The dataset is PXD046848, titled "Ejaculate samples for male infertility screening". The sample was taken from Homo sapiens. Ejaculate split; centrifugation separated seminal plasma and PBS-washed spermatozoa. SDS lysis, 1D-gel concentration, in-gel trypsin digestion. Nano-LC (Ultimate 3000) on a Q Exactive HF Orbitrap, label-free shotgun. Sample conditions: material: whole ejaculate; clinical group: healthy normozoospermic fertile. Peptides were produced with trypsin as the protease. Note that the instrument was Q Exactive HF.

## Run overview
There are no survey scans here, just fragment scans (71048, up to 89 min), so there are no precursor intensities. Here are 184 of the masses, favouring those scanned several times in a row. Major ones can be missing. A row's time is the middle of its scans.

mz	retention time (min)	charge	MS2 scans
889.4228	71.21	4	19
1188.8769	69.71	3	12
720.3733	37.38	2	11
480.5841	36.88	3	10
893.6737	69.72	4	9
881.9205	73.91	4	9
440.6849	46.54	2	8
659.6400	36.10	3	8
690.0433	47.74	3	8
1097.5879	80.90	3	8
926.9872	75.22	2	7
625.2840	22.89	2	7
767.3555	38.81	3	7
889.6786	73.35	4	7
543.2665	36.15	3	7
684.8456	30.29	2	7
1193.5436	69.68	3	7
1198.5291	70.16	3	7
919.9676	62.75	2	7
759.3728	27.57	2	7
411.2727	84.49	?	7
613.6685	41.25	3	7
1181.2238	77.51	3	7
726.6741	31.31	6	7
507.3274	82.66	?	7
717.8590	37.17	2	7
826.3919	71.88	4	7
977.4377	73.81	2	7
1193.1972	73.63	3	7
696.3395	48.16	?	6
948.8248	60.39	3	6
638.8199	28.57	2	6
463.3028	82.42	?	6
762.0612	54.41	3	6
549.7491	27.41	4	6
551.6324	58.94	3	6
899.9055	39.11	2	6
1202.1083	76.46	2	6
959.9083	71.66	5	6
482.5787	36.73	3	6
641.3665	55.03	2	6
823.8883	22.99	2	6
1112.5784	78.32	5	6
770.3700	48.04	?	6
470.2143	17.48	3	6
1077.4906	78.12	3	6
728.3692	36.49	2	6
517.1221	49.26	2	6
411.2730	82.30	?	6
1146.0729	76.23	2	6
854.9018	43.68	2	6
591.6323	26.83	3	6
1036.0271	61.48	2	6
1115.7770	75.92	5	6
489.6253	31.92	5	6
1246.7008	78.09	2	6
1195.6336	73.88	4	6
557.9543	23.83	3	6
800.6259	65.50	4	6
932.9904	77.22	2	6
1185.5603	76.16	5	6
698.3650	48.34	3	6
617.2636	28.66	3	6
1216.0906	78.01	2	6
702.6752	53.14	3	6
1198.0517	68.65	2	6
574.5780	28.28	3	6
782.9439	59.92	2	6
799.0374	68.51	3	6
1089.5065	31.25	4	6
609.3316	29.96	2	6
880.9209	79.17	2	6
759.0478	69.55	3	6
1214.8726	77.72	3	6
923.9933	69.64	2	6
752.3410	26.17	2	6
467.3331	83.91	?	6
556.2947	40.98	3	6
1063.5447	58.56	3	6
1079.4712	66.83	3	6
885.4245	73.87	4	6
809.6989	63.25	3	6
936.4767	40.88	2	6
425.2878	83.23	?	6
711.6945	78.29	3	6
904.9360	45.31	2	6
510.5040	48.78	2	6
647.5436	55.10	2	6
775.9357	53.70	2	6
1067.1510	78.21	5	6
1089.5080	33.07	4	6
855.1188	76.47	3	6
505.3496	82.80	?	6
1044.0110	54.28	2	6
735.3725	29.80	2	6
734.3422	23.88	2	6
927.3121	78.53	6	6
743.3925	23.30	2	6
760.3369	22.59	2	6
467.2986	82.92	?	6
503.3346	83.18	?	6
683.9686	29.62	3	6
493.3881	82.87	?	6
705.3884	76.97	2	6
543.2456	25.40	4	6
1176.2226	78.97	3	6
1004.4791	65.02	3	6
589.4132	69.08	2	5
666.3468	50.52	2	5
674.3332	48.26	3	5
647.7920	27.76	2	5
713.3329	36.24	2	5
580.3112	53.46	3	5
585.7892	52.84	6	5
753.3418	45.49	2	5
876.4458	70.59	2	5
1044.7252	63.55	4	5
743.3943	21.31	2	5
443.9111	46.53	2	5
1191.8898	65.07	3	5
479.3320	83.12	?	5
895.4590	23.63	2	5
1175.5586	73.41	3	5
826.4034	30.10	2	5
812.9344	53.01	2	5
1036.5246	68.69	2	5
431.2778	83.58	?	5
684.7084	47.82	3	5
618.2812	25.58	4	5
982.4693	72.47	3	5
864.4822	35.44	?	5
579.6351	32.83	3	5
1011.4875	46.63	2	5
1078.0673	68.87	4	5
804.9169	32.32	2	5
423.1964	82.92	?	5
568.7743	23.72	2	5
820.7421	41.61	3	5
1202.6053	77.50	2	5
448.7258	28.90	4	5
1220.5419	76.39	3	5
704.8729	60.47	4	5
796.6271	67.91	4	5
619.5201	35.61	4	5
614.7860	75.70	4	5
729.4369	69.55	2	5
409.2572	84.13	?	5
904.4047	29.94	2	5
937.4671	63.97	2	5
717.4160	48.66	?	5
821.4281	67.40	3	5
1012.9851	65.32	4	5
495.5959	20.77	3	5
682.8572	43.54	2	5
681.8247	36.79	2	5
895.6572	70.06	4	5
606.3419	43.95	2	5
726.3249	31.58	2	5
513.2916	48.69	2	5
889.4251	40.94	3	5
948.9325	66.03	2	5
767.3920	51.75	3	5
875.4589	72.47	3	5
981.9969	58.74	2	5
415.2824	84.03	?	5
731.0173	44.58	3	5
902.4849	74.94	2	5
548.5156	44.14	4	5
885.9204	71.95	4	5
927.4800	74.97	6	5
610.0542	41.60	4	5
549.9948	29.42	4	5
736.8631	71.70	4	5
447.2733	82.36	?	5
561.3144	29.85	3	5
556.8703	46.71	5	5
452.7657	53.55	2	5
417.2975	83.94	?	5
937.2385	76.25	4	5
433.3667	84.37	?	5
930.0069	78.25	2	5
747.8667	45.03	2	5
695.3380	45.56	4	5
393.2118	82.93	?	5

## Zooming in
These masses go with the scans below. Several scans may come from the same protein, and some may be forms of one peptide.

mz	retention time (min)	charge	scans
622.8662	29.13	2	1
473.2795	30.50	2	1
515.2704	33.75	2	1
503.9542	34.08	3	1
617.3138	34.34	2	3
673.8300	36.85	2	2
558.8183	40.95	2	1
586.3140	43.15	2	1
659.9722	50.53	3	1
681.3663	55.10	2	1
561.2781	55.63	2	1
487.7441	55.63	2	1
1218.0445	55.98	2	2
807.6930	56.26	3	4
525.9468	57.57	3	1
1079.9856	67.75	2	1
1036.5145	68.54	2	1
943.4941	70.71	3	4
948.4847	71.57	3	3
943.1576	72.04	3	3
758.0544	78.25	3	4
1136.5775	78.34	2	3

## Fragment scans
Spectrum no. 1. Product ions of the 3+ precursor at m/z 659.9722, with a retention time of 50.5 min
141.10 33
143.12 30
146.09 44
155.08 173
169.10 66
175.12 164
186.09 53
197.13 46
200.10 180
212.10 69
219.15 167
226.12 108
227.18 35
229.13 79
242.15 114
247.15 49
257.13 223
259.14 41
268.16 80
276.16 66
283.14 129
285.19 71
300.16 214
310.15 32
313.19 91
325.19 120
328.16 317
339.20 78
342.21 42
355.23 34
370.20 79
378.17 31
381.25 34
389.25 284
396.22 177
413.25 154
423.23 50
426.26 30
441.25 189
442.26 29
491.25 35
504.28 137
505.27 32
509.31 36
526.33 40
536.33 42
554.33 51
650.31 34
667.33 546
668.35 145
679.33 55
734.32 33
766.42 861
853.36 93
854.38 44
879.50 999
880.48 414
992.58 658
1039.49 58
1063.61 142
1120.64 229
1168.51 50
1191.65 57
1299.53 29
Candidate peptides:
  FVYTPAMESVC[Propionamide]GYFHR [uncertain, 40%]
  something else [uncertain, 60%]
Labelled peaks: 175.12: y1; 219.15: a2; 229.13: b2-18; 247.15: b2; 679.33: b6; 734.32: y12^2; 853.36: y6; 1039.49: y8; 1168.51: y9; 1299.53: y10

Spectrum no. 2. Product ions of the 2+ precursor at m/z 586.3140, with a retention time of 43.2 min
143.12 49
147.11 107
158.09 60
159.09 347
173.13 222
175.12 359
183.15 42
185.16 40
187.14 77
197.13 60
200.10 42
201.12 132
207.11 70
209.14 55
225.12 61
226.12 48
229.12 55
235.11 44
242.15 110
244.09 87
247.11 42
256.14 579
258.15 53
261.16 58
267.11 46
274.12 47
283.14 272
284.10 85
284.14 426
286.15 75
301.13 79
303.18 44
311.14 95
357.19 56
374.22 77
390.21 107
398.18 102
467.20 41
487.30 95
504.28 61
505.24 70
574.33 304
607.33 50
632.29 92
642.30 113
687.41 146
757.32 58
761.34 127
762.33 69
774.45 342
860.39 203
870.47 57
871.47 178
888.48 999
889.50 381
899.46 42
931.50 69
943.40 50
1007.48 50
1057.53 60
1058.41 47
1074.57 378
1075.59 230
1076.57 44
Candidate peptides:
  PWNSLSLAQR [secure, 99%]
Labelled peaks: 158.09: y1-17; 159.09: imm(W); 173.13: int. SL-28; 175.12: y1; 200.10: int. AQ; 201.12: int. SL; 256.14: a2; 284.14: b2; 286.15: y2-17; 301.13: int. WN; 303.18: y2; 357.19: y3-17; 374.22: y3; 398.18: b3; 467.20: b4-18; 487.30: y4; 574.33: y5; 687.41: y6; 774.45: y7; 870.47: y8-18; 871.47: y8-17; 888.48: y8; 1057.53: y9-17; 1074.57: y9

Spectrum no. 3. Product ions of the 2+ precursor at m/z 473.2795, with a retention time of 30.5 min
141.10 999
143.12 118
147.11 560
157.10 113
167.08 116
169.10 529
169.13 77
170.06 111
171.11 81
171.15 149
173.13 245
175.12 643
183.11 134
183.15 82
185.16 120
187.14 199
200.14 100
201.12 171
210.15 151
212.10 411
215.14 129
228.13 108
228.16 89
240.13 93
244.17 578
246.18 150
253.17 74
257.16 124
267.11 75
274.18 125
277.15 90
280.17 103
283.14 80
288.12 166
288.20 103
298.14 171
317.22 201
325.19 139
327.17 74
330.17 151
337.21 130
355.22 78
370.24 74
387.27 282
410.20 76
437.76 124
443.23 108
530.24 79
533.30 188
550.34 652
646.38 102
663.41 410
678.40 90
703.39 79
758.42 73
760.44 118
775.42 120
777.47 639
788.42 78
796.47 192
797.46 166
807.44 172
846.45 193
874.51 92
Candidate peptides:
  APNIYLVR [secure, 99%]
Labelled peaks: 141.10: a2; 169.10: b2; 175.12: y1; 257.16: y2-17; 274.18: y2; 283.14: b3; 325.19: int. PNI; 370.24: y3-17; 387.27: y3; 437.76: y7^2; 550.34: y4; 663.41: y5; 760.44: y6-17; 777.47: y6; 874.51: y7

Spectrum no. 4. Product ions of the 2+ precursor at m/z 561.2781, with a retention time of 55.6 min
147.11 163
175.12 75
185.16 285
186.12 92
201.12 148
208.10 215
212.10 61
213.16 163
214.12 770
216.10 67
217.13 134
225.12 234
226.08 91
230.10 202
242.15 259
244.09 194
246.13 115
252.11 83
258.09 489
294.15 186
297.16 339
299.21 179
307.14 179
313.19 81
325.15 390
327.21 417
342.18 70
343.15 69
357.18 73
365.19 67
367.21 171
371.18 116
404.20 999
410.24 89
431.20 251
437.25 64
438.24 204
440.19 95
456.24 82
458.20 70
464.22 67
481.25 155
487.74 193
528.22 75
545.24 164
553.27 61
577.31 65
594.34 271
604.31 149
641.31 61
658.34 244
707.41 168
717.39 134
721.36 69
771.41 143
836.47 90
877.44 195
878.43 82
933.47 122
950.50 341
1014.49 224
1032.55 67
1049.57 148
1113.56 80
Candidate peptides:
  FPC[Carbamidomethyl]LSIPC[Carbamidomethyl]K [secure, 99%]
Labelled peaks: 147.11: y1; 217.13: a2; 294.15: y5-17^2; 307.14: y2; 404.20: y3; 458.20: int. PC[Carbamidomethyl]LS; 487.74: y8^2; 604.31: y5; 717.39: y6; 877.44: y7

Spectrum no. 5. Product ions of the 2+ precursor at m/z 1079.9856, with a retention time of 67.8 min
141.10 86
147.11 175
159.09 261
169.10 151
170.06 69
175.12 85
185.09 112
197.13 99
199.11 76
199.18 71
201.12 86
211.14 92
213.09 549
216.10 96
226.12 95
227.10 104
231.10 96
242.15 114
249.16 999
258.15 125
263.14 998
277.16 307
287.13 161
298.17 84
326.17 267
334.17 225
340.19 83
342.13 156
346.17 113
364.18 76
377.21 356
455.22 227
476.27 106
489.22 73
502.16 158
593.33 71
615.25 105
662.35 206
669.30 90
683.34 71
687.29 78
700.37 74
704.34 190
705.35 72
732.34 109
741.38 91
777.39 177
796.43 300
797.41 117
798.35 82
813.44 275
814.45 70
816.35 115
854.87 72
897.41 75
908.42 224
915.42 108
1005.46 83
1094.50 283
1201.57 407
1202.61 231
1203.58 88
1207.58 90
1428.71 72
Candidate peptides:
  YISSPDEC[Carbamidomethyl]LWMDWVTEK [secure, 99%]
Labelled peaks: 147.11: y1; 159.09: imm(W); 249.16: a2; 258.15: y2-18; 277.16: b2; 342.13: int. PDE; 346.17: b3-18; 364.18: b3; 377.21: y3; 476.27: y4; 502.16: int. PDEC[Carbamidomethyl]; 662.35: y5; 777.39: y6; 854.87: y13^2; 908.42: y7; 1094.50: y8; 1207.58: y9

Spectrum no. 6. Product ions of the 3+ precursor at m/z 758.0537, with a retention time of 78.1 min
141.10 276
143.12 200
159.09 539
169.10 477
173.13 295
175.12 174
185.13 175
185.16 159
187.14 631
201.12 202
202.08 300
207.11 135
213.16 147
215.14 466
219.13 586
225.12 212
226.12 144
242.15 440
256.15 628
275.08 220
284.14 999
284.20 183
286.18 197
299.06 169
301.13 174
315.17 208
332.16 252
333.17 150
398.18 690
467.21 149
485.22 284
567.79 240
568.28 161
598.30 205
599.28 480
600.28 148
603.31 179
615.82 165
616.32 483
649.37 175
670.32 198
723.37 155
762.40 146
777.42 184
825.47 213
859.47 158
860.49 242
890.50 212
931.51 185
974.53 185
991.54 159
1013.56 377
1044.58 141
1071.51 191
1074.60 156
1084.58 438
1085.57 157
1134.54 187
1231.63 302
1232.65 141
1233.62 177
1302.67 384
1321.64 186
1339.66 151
Candidate peptides:
  LQDGLLHITTC[Carbamidomethyl]SFVAPWNSL [probable, 90%]
Labelled peaks: 159.09: imm(W); 201.12: y2-18; 219.13: y2; 225.12: b2-17; 242.15: b2; 284.20: int. GLL; 315.17: y3-18; 333.17: y3; 398.18: int. PWN; 598.30: y5-18; 599.28: y5-17; 616.32: y5; 670.32: y6-17; 777.42: b7; 890.50: b8; 974.53: b9-17; 991.54: b9; 1071.51: y19-17^2; 1074.60: b10-18; 1321.64: b12-18; 1339.66: b12

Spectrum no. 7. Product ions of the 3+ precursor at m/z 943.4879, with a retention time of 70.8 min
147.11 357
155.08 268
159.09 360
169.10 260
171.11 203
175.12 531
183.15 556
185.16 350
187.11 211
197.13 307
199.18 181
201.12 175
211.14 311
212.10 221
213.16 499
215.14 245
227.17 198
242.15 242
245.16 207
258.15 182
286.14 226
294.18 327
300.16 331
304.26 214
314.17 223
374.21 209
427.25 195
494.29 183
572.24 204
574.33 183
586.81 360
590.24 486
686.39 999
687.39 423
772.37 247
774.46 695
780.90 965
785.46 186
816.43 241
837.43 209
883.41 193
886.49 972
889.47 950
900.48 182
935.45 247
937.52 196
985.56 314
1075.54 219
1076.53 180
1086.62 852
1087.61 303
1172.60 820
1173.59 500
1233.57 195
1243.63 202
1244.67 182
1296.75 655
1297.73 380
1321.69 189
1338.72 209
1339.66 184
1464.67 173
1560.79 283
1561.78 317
Against scan 6, the neutral mass is about 556.30 Da heavier. Shared peaks include scan 6's b2 and b12. Moved by the same mass: that scan's y3 to 889.47 (y8 here), y5 to 1172.60 (y10 here).
Candidate peptides:
  LQDGLLHITTC[Carbamidomethyl]SFVAPWN[Deamidated]SLSLAQR [probable, 90%]
Labelled peaks: 159.09: imm(W); 175.12: y1; 242.15: b2; 286.14: int. DGL; 374.21: y3; 574.33: y5; 586.81: y10^2; 774.46: y7; 889.47: y8; 1075.54: y9; 1172.60: y10; 1243.63: y11; 1339.66: b12

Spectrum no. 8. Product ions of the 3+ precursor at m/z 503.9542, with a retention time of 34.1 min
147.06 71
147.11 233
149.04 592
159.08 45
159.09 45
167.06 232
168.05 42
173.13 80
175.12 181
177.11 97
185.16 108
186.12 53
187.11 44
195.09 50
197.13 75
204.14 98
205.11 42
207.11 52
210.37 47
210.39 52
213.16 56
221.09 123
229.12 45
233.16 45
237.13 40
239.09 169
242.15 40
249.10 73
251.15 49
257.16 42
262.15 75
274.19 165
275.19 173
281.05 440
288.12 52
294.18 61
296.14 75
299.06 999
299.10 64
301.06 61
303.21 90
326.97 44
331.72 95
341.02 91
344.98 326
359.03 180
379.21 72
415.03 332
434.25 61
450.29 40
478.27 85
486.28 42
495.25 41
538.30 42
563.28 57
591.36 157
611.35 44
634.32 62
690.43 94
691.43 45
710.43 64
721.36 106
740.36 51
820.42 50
Candidate peptides:
  VLQHLVVSAEMVGK [secure, 99%]
Labelled peaks: 147.11: y1; 185.16: a2; 186.12: y2-18; 187.11: y2-17; 204.14: y2; 213.16: b2; 303.21: y3; 434.25: y4; 450.29: a4; 478.27: b4; 563.28: y5; 591.36: b5; 634.32: y6; 690.43: b6; 721.36: y7; 820.42: y8

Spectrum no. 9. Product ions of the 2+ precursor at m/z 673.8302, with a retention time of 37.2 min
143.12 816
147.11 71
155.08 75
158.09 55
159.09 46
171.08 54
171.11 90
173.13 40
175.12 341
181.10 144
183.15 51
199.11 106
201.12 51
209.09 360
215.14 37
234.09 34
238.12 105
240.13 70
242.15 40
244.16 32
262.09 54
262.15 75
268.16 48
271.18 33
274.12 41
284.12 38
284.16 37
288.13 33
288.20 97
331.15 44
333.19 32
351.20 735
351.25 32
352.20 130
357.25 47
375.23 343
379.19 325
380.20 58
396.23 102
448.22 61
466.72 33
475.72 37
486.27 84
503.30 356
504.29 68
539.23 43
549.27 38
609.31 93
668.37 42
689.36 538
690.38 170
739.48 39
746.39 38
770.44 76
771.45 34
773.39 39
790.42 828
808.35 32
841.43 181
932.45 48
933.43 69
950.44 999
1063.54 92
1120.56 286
Candidate peptides:
  EPGLC[Carbamidomethyl]TWQSLR [secure, 99%]
Labelled peaks: 143.12: int. GL-28; 155.08: int. PG; 158.09: y1-17; 159.09: imm(W); 171.11: int. GL; 173.13: int. SL-28; 175.12: y1; 199.11: a2; 201.12: int. SL; 209.09: b2-18; 234.09: int. C[Carbamidomethyl]T-28; 262.09: int. C[Carbamidomethyl]T; 268.16: int. PGL; 271.18: y2-17; 274.12: int. LC[Carbamidomethyl]; 284.12: b3; 288.13: int. TW; 288.20: y2; 331.15: int. GLC[Carbamidomethyl]; 375.23: y3; 379.19: b4-18; 466.72: y7-18^2; 475.72: y7^2; 486.27: y4-17; 503.30: y4; 539.23: b5-18; 609.31: y10^2; 689.36: y5; 773.39: y6-17; 790.42: y6; 932.45: y7-18; 933.43: y7-17; 950.44: y7; 1063.54: y8; 1120.56: y9

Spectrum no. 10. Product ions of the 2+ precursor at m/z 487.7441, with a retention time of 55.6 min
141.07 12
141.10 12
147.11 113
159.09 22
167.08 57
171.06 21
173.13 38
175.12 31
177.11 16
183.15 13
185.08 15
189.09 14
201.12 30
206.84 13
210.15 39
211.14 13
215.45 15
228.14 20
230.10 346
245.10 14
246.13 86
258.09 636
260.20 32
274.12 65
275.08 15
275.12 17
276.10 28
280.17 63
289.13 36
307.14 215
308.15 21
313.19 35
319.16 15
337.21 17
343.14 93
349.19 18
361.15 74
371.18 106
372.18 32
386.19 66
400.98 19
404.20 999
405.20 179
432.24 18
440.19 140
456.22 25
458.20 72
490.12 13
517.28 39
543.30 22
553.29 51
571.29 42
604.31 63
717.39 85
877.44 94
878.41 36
Against scan 4, the neutral mass is about 147.07 Da lighter. Shared peaks include that scan's y1, y2, y3, y5, y6 and y7.
Candidate peptides:
  PC[Carbamidomethyl]LSIPC[Carbamidomethyl]K [secure, 99%]
Labelled peaks: 147.11: y1; 173.13: int. LS-28; 183.15: int. IP-28; 201.12: int. LS; 211.14: int. IP; 230.10: a2; 246.13: int. C[Carbamidomethyl]L-28; 258.09: b2; 274.12: int. C[Carbamidomethyl]L; 289.13: y2-18; 307.14: y2; 343.14: int. C[Carbamidomethyl]LS-18; 361.15: int. C[Carbamidomethyl]LS; 371.18: b3; 386.19: y3-18; 404.20: y3; 440.19: b4-18; 458.20: b4; 517.28: y4; 543.30: a5; 553.29: b5-18; 571.29: b5; 604.31: y5; 717.39: y6; 877.44: y7

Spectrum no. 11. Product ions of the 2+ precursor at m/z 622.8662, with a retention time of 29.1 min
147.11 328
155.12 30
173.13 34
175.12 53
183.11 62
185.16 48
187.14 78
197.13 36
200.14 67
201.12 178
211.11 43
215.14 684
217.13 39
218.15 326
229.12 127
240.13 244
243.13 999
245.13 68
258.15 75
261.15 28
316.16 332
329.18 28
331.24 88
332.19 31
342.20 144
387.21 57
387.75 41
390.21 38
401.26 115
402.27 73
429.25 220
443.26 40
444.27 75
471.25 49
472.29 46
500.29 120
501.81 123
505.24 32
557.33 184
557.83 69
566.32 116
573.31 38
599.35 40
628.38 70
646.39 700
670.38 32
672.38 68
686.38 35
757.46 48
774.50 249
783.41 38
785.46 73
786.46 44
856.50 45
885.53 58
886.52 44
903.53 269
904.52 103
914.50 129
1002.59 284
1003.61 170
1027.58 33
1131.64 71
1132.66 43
Candidate peptides:
  IEVEKPFAIAK [secure, 99%]
Labelled peaks: 147.11: y1; 200.14: y2-18; 201.12: y2-17; 211.11: int. EV-18; 215.14: a2; 217.13: int. PF-28; 218.15: y2; 229.12: int. EV; 240.13: int. EK-18; 243.13: b2; 245.13: int. PF; 258.15: int. EK; 316.16: int. PFA; 331.24: y3; 342.20: b3; 387.75: y7^2; 402.27: y4; 429.25: int. PFAI; 443.26: y8-18^2; 471.25: b4; 501.81: y9^2; 566.32: y10^2; 599.35: b5; 646.39: y6; 757.46: y7-17; 774.50: y7; 885.53: y8-18; 886.52: y8-17; 903.53: y8; 914.50: b8; 1002.59: y9; 1027.58: b9; 1131.64: y10

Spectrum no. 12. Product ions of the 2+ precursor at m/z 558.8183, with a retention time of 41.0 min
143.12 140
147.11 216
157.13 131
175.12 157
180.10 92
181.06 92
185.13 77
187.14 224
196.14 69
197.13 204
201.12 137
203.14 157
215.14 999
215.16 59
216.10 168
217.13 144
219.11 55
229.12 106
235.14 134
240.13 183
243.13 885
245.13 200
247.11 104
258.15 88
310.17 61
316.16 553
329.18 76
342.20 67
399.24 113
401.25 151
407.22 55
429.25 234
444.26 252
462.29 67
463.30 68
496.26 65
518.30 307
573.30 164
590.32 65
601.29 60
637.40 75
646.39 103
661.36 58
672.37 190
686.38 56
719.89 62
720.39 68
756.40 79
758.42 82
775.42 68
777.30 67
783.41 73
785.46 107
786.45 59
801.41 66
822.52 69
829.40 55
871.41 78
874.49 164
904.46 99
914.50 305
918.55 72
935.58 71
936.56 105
Compared with scan 11, this peptide measures about 128.10 Da lighter. Recurring here: that scan's b2, b3 and b8. Shifted by that mass: scan 11's y3 to 203.14 (y2 here), y6 to 518.30 (y5 here), y7 to 646.39 (y6 here), y8 to 775.42 (y7 here), y9 to 874.49 (y8 here).
Candidate peptides:
  IEVEKPFAIA [secure, 99%]
Labelled peaks: 185.13: y2-18; 203.14: y2; 215.14: a2; 243.13: b2; 316.16: int. PFA; 342.20: b3; 429.25: int. PFAI; 518.30: y5; 646.39: y6; 758.42: y7-17; 775.42: y7; 874.49: y8; 914.50: b8

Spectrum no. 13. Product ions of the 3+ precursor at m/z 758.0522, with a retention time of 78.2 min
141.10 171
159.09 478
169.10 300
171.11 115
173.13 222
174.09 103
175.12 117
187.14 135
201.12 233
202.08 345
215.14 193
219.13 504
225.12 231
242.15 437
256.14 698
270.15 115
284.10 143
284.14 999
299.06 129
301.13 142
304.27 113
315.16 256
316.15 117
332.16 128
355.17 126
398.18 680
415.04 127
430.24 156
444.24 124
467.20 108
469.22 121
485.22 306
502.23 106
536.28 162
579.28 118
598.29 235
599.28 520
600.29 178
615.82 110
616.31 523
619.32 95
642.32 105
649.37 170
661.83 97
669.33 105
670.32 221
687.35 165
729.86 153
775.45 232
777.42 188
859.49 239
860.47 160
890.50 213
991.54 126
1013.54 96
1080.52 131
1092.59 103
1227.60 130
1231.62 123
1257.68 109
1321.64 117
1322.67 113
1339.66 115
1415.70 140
Same precursor as scan 6 and at about the same time. Shared peaks include scan 6's b2, b7, b8, b9, b12, y2 and y5.
Candidate peptides:
  LQDGLLHITTC[Carbamidomethyl]SFVAPWNSL [probable, 90%]
Labelled peaks: 159.09: imm(W); 201.12: y2-18; 219.13: y2; 225.12: b2-17; 242.15: b2; 315.16: y3-18; 316.15: y3-17; 355.17: int. APW; 398.18: int. PWN; 469.22: int. APWN; 502.23: y4-17; 598.29: y5-18; 599.28: y5-17; 616.31: y5; 661.83: b12-17^2; 669.33: y6-18; 670.32: y6-17; 687.35: y6; 777.42: b7; 890.50: b8; 991.54: b9; 1092.59: b10; 1321.64: b12-18; 1339.66: b12

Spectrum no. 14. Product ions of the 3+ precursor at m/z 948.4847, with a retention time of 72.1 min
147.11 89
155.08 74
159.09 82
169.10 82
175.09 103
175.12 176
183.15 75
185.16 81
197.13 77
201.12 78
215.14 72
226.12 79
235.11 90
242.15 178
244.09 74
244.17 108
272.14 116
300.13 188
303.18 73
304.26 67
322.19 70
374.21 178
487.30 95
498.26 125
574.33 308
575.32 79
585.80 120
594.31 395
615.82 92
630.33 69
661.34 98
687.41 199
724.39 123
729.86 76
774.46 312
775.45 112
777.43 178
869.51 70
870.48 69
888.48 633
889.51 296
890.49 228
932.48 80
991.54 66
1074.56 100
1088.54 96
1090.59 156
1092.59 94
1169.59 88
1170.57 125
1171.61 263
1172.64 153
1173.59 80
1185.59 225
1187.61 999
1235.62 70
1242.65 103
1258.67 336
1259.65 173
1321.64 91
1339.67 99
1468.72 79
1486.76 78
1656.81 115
Candidate peptides:
  LQDGLLHITTC[Carbamidomethyl]SFVAPW[Oxidation]NSLSLAQR [uncertain, 40%]
  LQDGLLHITTC[Carbamidomethyl]SFVAP[Oxidation]WNSLSLAQR [outside chance, 35%]
  something else [outside chance, 25%]
These differ only in where the modification sits.
Labelled peaks for the leading candidate: 159.09: imm(W); 169.10: int. AP; 175.12: y1; 197.13: int. IT-18; 201.12: int. SL; 215.14: int. IT; 235.11: int. SF; 242.15: b2; 244.09: int. QD; 272.14: int. PW[Oxidation]-28; 300.13: int. PW[Oxidation]; 303.18: y2; 374.21: y3; 487.30: y4; 574.33: y5; 585.80: y10-17^2; 594.31: y10^2; 661.34: b12-18^2; 687.41: y6; 774.46: y7; 777.43: b7; 870.48: y8-18; 888.48: y8; 890.49: b8; 991.54: b9; 1090.59: y9; 1092.59: b10; 1169.59: y10-18; 1170.57: y10-17; 1187.61: y10; 1235.62: b22^2; 1258.67: y11; 1321.64: b12-18; 1339.67: b12; 1468.72: b13-18; 1486.76: b13

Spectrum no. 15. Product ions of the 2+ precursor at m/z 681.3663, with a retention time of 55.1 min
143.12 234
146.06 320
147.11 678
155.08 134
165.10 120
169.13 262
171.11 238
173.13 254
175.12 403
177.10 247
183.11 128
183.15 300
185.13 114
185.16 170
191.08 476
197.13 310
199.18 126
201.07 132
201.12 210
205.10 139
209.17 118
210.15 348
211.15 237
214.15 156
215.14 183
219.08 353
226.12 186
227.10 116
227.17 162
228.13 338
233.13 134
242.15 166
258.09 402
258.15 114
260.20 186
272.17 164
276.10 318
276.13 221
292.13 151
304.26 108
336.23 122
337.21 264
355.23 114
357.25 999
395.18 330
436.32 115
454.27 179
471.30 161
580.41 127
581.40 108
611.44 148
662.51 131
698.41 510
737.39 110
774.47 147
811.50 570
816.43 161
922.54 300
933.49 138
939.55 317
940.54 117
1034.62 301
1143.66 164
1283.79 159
Candidate peptides:
  MSGFQINLNPLK [secure, 99%]
Labelled peaks: 147.11: y1; 191.08: a2; 201.07: b2-18; 219.08: b2; 258.09: b3-18; 260.20: y2; 276.10: b3; 292.13: int. SGF; 357.25: y3; 454.27: y4-17; 471.30: y4; 698.41: y6; 811.50: y7; 922.54: y8-17; 939.55: y8; 1143.66: y10

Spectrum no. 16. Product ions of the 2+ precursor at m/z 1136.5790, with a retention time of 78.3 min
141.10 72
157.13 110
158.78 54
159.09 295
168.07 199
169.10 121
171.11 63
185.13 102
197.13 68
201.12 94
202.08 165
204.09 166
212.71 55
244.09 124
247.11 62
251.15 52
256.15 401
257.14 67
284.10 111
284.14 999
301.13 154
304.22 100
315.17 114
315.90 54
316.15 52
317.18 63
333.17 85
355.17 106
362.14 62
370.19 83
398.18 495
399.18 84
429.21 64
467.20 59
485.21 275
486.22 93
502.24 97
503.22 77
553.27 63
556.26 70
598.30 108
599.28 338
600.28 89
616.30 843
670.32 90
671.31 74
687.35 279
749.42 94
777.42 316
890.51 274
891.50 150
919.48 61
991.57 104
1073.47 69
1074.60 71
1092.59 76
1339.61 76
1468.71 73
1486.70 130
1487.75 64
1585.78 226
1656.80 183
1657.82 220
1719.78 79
Same neutral mass as scan 6, at another charge and at about the same time. Recurring here: scan 6's b7, b8, y3 and y5.
Candidate peptides:
  LQDGLLHITTC[Carbamidomethyl]SFVAPWNSL [probable, 90%]
Labelled peaks: 159.09: imm(W); 201.12: y2-18; 315.17: y3-18; 316.15: y3-17; 333.17: y3; 355.17: int. APW; 398.18: int. PWN; 598.30: y5-18; 599.28: y5-17; 616.30: y5; 670.32: y6-17; 687.35: y6; 777.42: b7; 890.51: b8; 991.57: b9; 1074.60: b10-18; 1092.59: b10; 1468.71: b13-18; 1486.70: b13; 1585.78: b14; 1656.80: b15; 1657.82: b15 iso1

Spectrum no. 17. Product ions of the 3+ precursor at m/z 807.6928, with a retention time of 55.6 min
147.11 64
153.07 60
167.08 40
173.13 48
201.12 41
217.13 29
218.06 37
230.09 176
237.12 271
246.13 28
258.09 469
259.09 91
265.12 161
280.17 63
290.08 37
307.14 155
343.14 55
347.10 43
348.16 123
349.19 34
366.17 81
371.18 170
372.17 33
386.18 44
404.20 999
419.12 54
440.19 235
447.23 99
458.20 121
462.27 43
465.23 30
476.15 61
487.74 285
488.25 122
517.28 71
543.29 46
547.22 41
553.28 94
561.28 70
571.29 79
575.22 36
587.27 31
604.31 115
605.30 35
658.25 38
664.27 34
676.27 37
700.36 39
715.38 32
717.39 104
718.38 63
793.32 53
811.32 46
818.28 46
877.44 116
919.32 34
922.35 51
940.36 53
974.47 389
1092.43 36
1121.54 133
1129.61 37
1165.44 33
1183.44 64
Against scan 4, the neutral mass is about 1299.51 Da heavier. The peaks in common include that scan's y1, y2, y3, y5, y6, y7 and y8^2.
Candidate peptides:
  TYTVGC[Carbamidomethyl]EEC[Carbamidomethyl]TVFPC[Carbamidomethyl]LSIPC[Carbamidomethyl]K [secure, 99%]
Labelled peaks: 147.11: y1; 173.13: int. TV-28; 201.12: int. TV; 237.12: a2; 259.09: int. EE; 265.12: b2; 290.08: int. C[Carbamidomethyl]E; 307.14: y2; 347.10: int. GC[Carbamidomethyl]E; 348.16: b3-18; 366.17: b3; 386.18: y3-18; 404.20: y3; 419.12: int. C[Carbamidomethyl]EE; 447.23: b4-18; 458.20: int. PC[Carbamidomethyl]LS; 465.23: b4; 487.74: y8^2; 517.28: y4; 561.28: y9^2; 571.29: int. PC[Carbamidomethyl]LSI; 604.31: y5; 664.27: b6-18; 700.36: y6-17; 717.39: y6; 793.32: b7-18; 811.32: b7; 877.44: y7; 922.35: b8-18; 940.36: b8; 974.47: y8; 1121.54: y9; 1183.44: b10-18

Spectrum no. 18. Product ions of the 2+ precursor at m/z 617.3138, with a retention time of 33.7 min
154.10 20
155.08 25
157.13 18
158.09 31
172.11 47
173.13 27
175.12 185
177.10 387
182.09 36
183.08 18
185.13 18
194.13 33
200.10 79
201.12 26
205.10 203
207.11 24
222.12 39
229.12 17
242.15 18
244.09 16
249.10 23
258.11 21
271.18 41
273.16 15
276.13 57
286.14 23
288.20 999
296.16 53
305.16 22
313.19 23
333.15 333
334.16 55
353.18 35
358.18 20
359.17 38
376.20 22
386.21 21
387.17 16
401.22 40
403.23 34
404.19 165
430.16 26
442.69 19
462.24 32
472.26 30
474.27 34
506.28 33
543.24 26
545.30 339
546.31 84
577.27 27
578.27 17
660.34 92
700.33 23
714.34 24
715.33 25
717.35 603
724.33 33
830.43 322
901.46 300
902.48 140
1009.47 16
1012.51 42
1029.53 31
Candidate peptides:
  GFQALGDAADIR [secure, 99%]
Labelled peaks: 157.13: int. AL-28; 158.09: y1-17; 172.11: int. QA-28; 175.12: y1; 177.10: a2; 185.13: int. AL; 200.10: int. QA; 205.10: b2; 242.15: int. ALG; 244.09: int. GDA; 258.11: int. DAA; 271.18: y2-17; 276.13: int. FQ; 288.20: y2; 305.16: a3; 333.15: b3; 386.21: y3-17; 387.17: b4-17; 403.23: y3; 404.19: b4; 474.27: y4; 545.30: y5; 660.34: y6; 700.33: y7-17; 717.35: y7; 830.43: y8; 901.46: y9; 1012.51: y10-17; 1029.53: y10

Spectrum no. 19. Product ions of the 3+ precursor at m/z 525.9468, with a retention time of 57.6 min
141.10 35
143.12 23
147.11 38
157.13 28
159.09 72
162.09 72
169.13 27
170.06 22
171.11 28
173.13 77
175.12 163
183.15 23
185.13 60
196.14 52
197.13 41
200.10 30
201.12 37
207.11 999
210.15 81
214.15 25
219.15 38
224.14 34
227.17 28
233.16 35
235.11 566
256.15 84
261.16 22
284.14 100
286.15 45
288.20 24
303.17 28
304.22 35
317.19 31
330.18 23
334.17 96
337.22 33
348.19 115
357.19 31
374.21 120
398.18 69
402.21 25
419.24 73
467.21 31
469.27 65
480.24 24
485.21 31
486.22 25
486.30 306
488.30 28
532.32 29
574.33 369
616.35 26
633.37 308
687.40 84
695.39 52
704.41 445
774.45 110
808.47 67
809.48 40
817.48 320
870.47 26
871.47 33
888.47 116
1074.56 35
Against scan 2, the neutral mass is about 404.21 Da heavier. Shared peaks include that scan's y1, y2, y3, y5, y6, y7, y8 and y9.
Candidate peptides:
  SFVAPWNSLSLAQR [secure, 99%]
Labelled peaks: 143.12: int. VA-28; 157.13: int. LA-28; 159.09: imm(W); 171.11: int. VA; 173.13: int. SL-28; 175.12: y1; 185.13: int. LA; 200.10: int. AQ; 201.12: int. SL; 207.11: a2; 235.11: b2; 284.14: int. PW; 286.15: y2-17; 303.17: y2; 334.17: b3; 357.19: y3-17; 374.21: y3; 398.18: int. PWN; 574.33: y5; 687.40: y6; 774.45: y7; 870.47: y8-18; 871.47: y8-17; 888.47: y8; 1074.56: y9

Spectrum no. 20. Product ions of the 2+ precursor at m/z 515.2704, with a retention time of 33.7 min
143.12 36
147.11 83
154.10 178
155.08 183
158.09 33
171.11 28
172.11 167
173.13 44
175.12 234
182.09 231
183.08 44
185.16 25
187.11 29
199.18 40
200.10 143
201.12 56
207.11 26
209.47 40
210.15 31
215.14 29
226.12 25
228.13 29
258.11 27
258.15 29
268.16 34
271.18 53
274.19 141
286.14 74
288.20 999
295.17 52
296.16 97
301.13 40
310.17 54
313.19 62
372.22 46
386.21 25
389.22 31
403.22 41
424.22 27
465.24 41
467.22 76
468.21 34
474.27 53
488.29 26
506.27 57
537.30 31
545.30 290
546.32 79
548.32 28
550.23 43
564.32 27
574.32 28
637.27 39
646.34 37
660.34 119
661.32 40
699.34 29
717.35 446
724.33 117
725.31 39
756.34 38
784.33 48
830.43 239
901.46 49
Relative to scan 18, this peptide measures about 204.09 Da lighter. Recurring here: scan 18's y2, y3, y4, y5, y6, y7, y8 and y9. Moved by the same mass: that scan's b4 to 200.10 (b2 here).
Candidate peptides:
  QALGDAADIR [secure, 99%]
Labelled peaks: 143.12: int. LG-28; 158.09: y1-17; 171.11: int. LG; 172.11: a2; 175.12: y1; 182.09: b2-18; 183.08: b2-17; 200.10: b2; 258.11: int. DAA; 271.18: y2-17; 286.14: int. LGD; 288.20: y2; 295.17: b3-18; 296.16: b3-17; 313.19: b3; 386.21: y3-17; 403.22: y3; 467.22: b5-18; 468.21: b5-17; 474.27: y4; 506.27: prec-18^2; 545.30: y5; 660.34: y6; 699.34: y7-18; 717.35: y7; 724.33: b8-18; 725.31: b8-17; 830.43: y8; 901.46: y9

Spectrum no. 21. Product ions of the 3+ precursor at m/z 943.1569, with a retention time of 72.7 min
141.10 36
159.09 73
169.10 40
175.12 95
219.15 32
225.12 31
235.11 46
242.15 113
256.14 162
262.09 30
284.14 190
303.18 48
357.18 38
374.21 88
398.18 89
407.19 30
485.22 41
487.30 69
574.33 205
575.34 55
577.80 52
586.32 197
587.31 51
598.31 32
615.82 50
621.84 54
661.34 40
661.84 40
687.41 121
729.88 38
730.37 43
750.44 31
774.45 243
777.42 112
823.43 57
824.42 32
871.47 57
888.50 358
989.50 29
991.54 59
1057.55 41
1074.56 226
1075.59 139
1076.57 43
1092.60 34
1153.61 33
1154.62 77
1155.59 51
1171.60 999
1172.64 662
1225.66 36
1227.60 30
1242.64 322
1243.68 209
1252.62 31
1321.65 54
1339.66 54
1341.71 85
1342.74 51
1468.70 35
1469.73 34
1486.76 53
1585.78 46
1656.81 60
Compared with scan 7, this peptide measures about 0.99 Da lighter. The peaks in common include that scan's b2, b12, y1, y3, y5 and y7. Moved by the same mass, divided by the ion's charge: that scan's y9 to 1074.56, y10 to 1171.60, y10^2 to 586.32, y11 to 1242.64.
Candidate peptides:
  LQDGLLHITTC[Carbamidomethyl]SFVAPWNSLSLAQR [secure, 99%]
Labelled peaks: 141.10: int. AP-28; 159.09: imm(W); 169.10: int. AP; 175.12: y1; 225.12: b2-17; 235.11: int. SF; 242.15: b2; 256.14: int. PW-28; 262.09: int. TC[Carbamidomethyl]; 284.14: int. PW; 303.18: y2; 357.18: b3; 374.21: y3; 398.18: int. PWN; 485.22: int. PWNS; 487.30: y4; 574.33: y5; 577.80: y10-17^2; 586.32: y10^2; 621.84: y11^2; 661.34: b12-18^2; 661.84: b12-17^2; 687.41: y6; 774.45: y7; 777.42: b7; 871.47: y8-17; 888.50: y8; 991.54: b9; 1057.55: y9-17; 1074.56: y9; 1075.59: b10-17; 1092.60: b10; 1153.61: y10-18; 1154.62: y10-17; 1171.60: y10; 1242.64: y11; 1252.62: b11; 1321.65: b12-18; 1339.66: b12; 1341.71: y12; 1468.70: b13-18; 1469.73: b13-17; 1486.76: b13; 1585.78: b14; 1656.81: b15

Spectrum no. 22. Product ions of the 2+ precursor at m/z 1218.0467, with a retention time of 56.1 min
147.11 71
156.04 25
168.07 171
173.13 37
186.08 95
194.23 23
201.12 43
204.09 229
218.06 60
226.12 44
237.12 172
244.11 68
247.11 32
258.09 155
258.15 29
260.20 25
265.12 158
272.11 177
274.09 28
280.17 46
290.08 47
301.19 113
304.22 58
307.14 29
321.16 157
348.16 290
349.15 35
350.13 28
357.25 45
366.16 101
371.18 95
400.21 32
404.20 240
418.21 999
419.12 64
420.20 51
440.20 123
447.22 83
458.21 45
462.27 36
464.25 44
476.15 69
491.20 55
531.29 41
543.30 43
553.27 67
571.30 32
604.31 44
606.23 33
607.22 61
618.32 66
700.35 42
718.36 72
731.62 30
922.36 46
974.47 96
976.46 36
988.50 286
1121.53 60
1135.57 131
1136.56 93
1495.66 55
Candidate peptides:
  TYTVGC[Carbamidomethyl]EEC[Carbamidomethyl]TVFPC[Carbamidomethyl]LSIPC[Propionamide]K [uncertain, 40%]
  something else [uncertain, 60%]
Labelled peaks: 147.11: y1; 173.13: int. TV-28; 201.12: int. TV; 218.06: int. GC[Carbamidomethyl]; 237.12: a2; 244.11: int. PC[Propionamide]-28; 247.11: b2-18; 258.09: int. PC[Carbamidomethyl]; 258.15: int. TVG; 265.12: b2; 272.11: int. PC[Propionamide]; 321.16: y2; 348.16: b3-18; 366.16: b3; 371.18: int. PC[Carbamidomethyl]L; 418.21: y3; 419.12: int. C[Carbamidomethyl]EE; 447.22: b4-18; 476.15: int. GC[Carbamidomethyl]EE; 531.29: y4; 618.32: y5; 922.36: b8-18; 988.50: y8; 1135.57: y9

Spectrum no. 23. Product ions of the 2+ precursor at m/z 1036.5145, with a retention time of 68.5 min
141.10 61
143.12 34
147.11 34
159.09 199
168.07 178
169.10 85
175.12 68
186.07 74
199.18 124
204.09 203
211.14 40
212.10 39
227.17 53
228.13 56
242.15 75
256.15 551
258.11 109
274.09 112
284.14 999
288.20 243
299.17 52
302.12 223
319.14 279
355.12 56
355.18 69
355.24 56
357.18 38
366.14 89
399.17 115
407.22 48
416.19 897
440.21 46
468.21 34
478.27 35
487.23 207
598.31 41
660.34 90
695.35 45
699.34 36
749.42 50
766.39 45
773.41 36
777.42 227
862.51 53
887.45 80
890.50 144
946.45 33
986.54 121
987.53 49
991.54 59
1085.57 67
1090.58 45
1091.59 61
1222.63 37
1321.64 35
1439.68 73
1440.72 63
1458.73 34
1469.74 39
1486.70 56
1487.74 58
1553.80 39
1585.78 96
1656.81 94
Against scan 13, this peptide measures about 200.12 Da lighter. Recurring here: that scan's b2, b7 and b8. Moved by the same mass: that scan's y5 to 416.19 (y3 here), y6 to 487.23 (y4 here).
Candidate peptides:
  LQDGLLHITTC[Carbamidomethyl]SFVAPWN [probable, 90%]
Labelled peaks: 159.09: imm(W); 242.15: b2; 302.12: y2-17; 319.14: y2; 357.18: b3; 399.17: y3-17; 416.19: y3; 487.23: y4; 777.42: b7; 862.51: a8; 890.50: b8; 1321.64: b12-18; 1585.78: b14; 1656.81: b15

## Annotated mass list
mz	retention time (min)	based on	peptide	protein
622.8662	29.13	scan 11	IEVEKPFAIAK	PPIB
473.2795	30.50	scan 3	APNIYLVR	SYPL1
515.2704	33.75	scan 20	QALGDAADIR	TIMP1
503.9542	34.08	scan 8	VLQHLVVSAEMVGK	PACRG
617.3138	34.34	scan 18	GFQALGDAADIR	TIMP1
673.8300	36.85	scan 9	EPGLC[Carbamidomethyl]TWQSLR	TIMP1
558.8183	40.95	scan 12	IEVEKPFAIA	PPIB
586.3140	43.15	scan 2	PWNSLSLAQR	TIMP1
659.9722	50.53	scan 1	FVYTPAMESVC[Propionamide]GYFHR (only a guess)	TIMP1, if the peptide is right
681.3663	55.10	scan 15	MSGFQINLNPLK	SYPL1
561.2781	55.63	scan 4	FPC[Carbamidomethyl]LSIPC[Carbamidomethyl]K	TIMP1
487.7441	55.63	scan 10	PC[Carbamidomethyl]LSIPC[Carbamidomethyl]K	TIMP1
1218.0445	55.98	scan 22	TYTVGC[Carbamidomethyl]EEC[Carbamidomethyl]TVFPC[Carbamidomethyl]LSIPC[Propionamide]K (only a guess)	TIMP1, if the peptide is right
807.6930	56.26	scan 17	TYTVGC[Carbamidomethyl]EEC[Carbamidomethyl]TVFPC[Carbamidomethyl]LSIPC[Carbamidomethyl]K	TIMP1
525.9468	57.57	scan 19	SFVAPWNSLSLAQR	TIMP1
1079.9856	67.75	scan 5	YISSPDEC[Carbamidomethyl]LWMDWVTEK	TIMP2
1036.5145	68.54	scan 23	LQDGLLHITTC[Carbamidomethyl]SFVAPWN	TIMP1
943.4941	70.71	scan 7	LQDGLLHITTC[Carbamidomethyl]SFVAPWN[Deamidated]SLSLAQR	TIMP1
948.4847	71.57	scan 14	LQDGLLHITTC[Carbamidomethyl]SFVAPW[Oxidation]NSLSLAQR (only a guess)	TIMP1, if the peptide is right
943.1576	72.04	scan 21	LQDGLLHITTC[Carbamidomethyl]SFVAPWNSLSLAQR	TIMP1
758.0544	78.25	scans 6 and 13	LQDGLLHITTC[Carbamidomethyl]SFVAPWNSL	TIMP1
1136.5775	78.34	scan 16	LQDGLLHITTC[Carbamidomethyl]SFVAPWNSL	TIMP1

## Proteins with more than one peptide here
- Scans 2, 4, 6, 7, 9, 10, 13, 16, 17, 18, 19, 20, 21 and 23: 11 peptides of Metalloproteinase inhibitor 1 (TIMP1, P01033). These scans cover residues 71-82, 112-136, 142-161 and 193-203 of its 207 residues. Scans 1, 14 and 22 may belong here too.
- Scans 3 and 15: 2 peptides of Synaptophysin-like protein 1 (SYPL1, Q16563). These scans cover residues 2-9 and 19-30 of its 259 residues.
- Scans 11 and 12: 2 peptides of Peptidyl-prolyl cis-trans isomerase B (PPIB, P23284). These scans cover residues 205-215 of its 216 residues.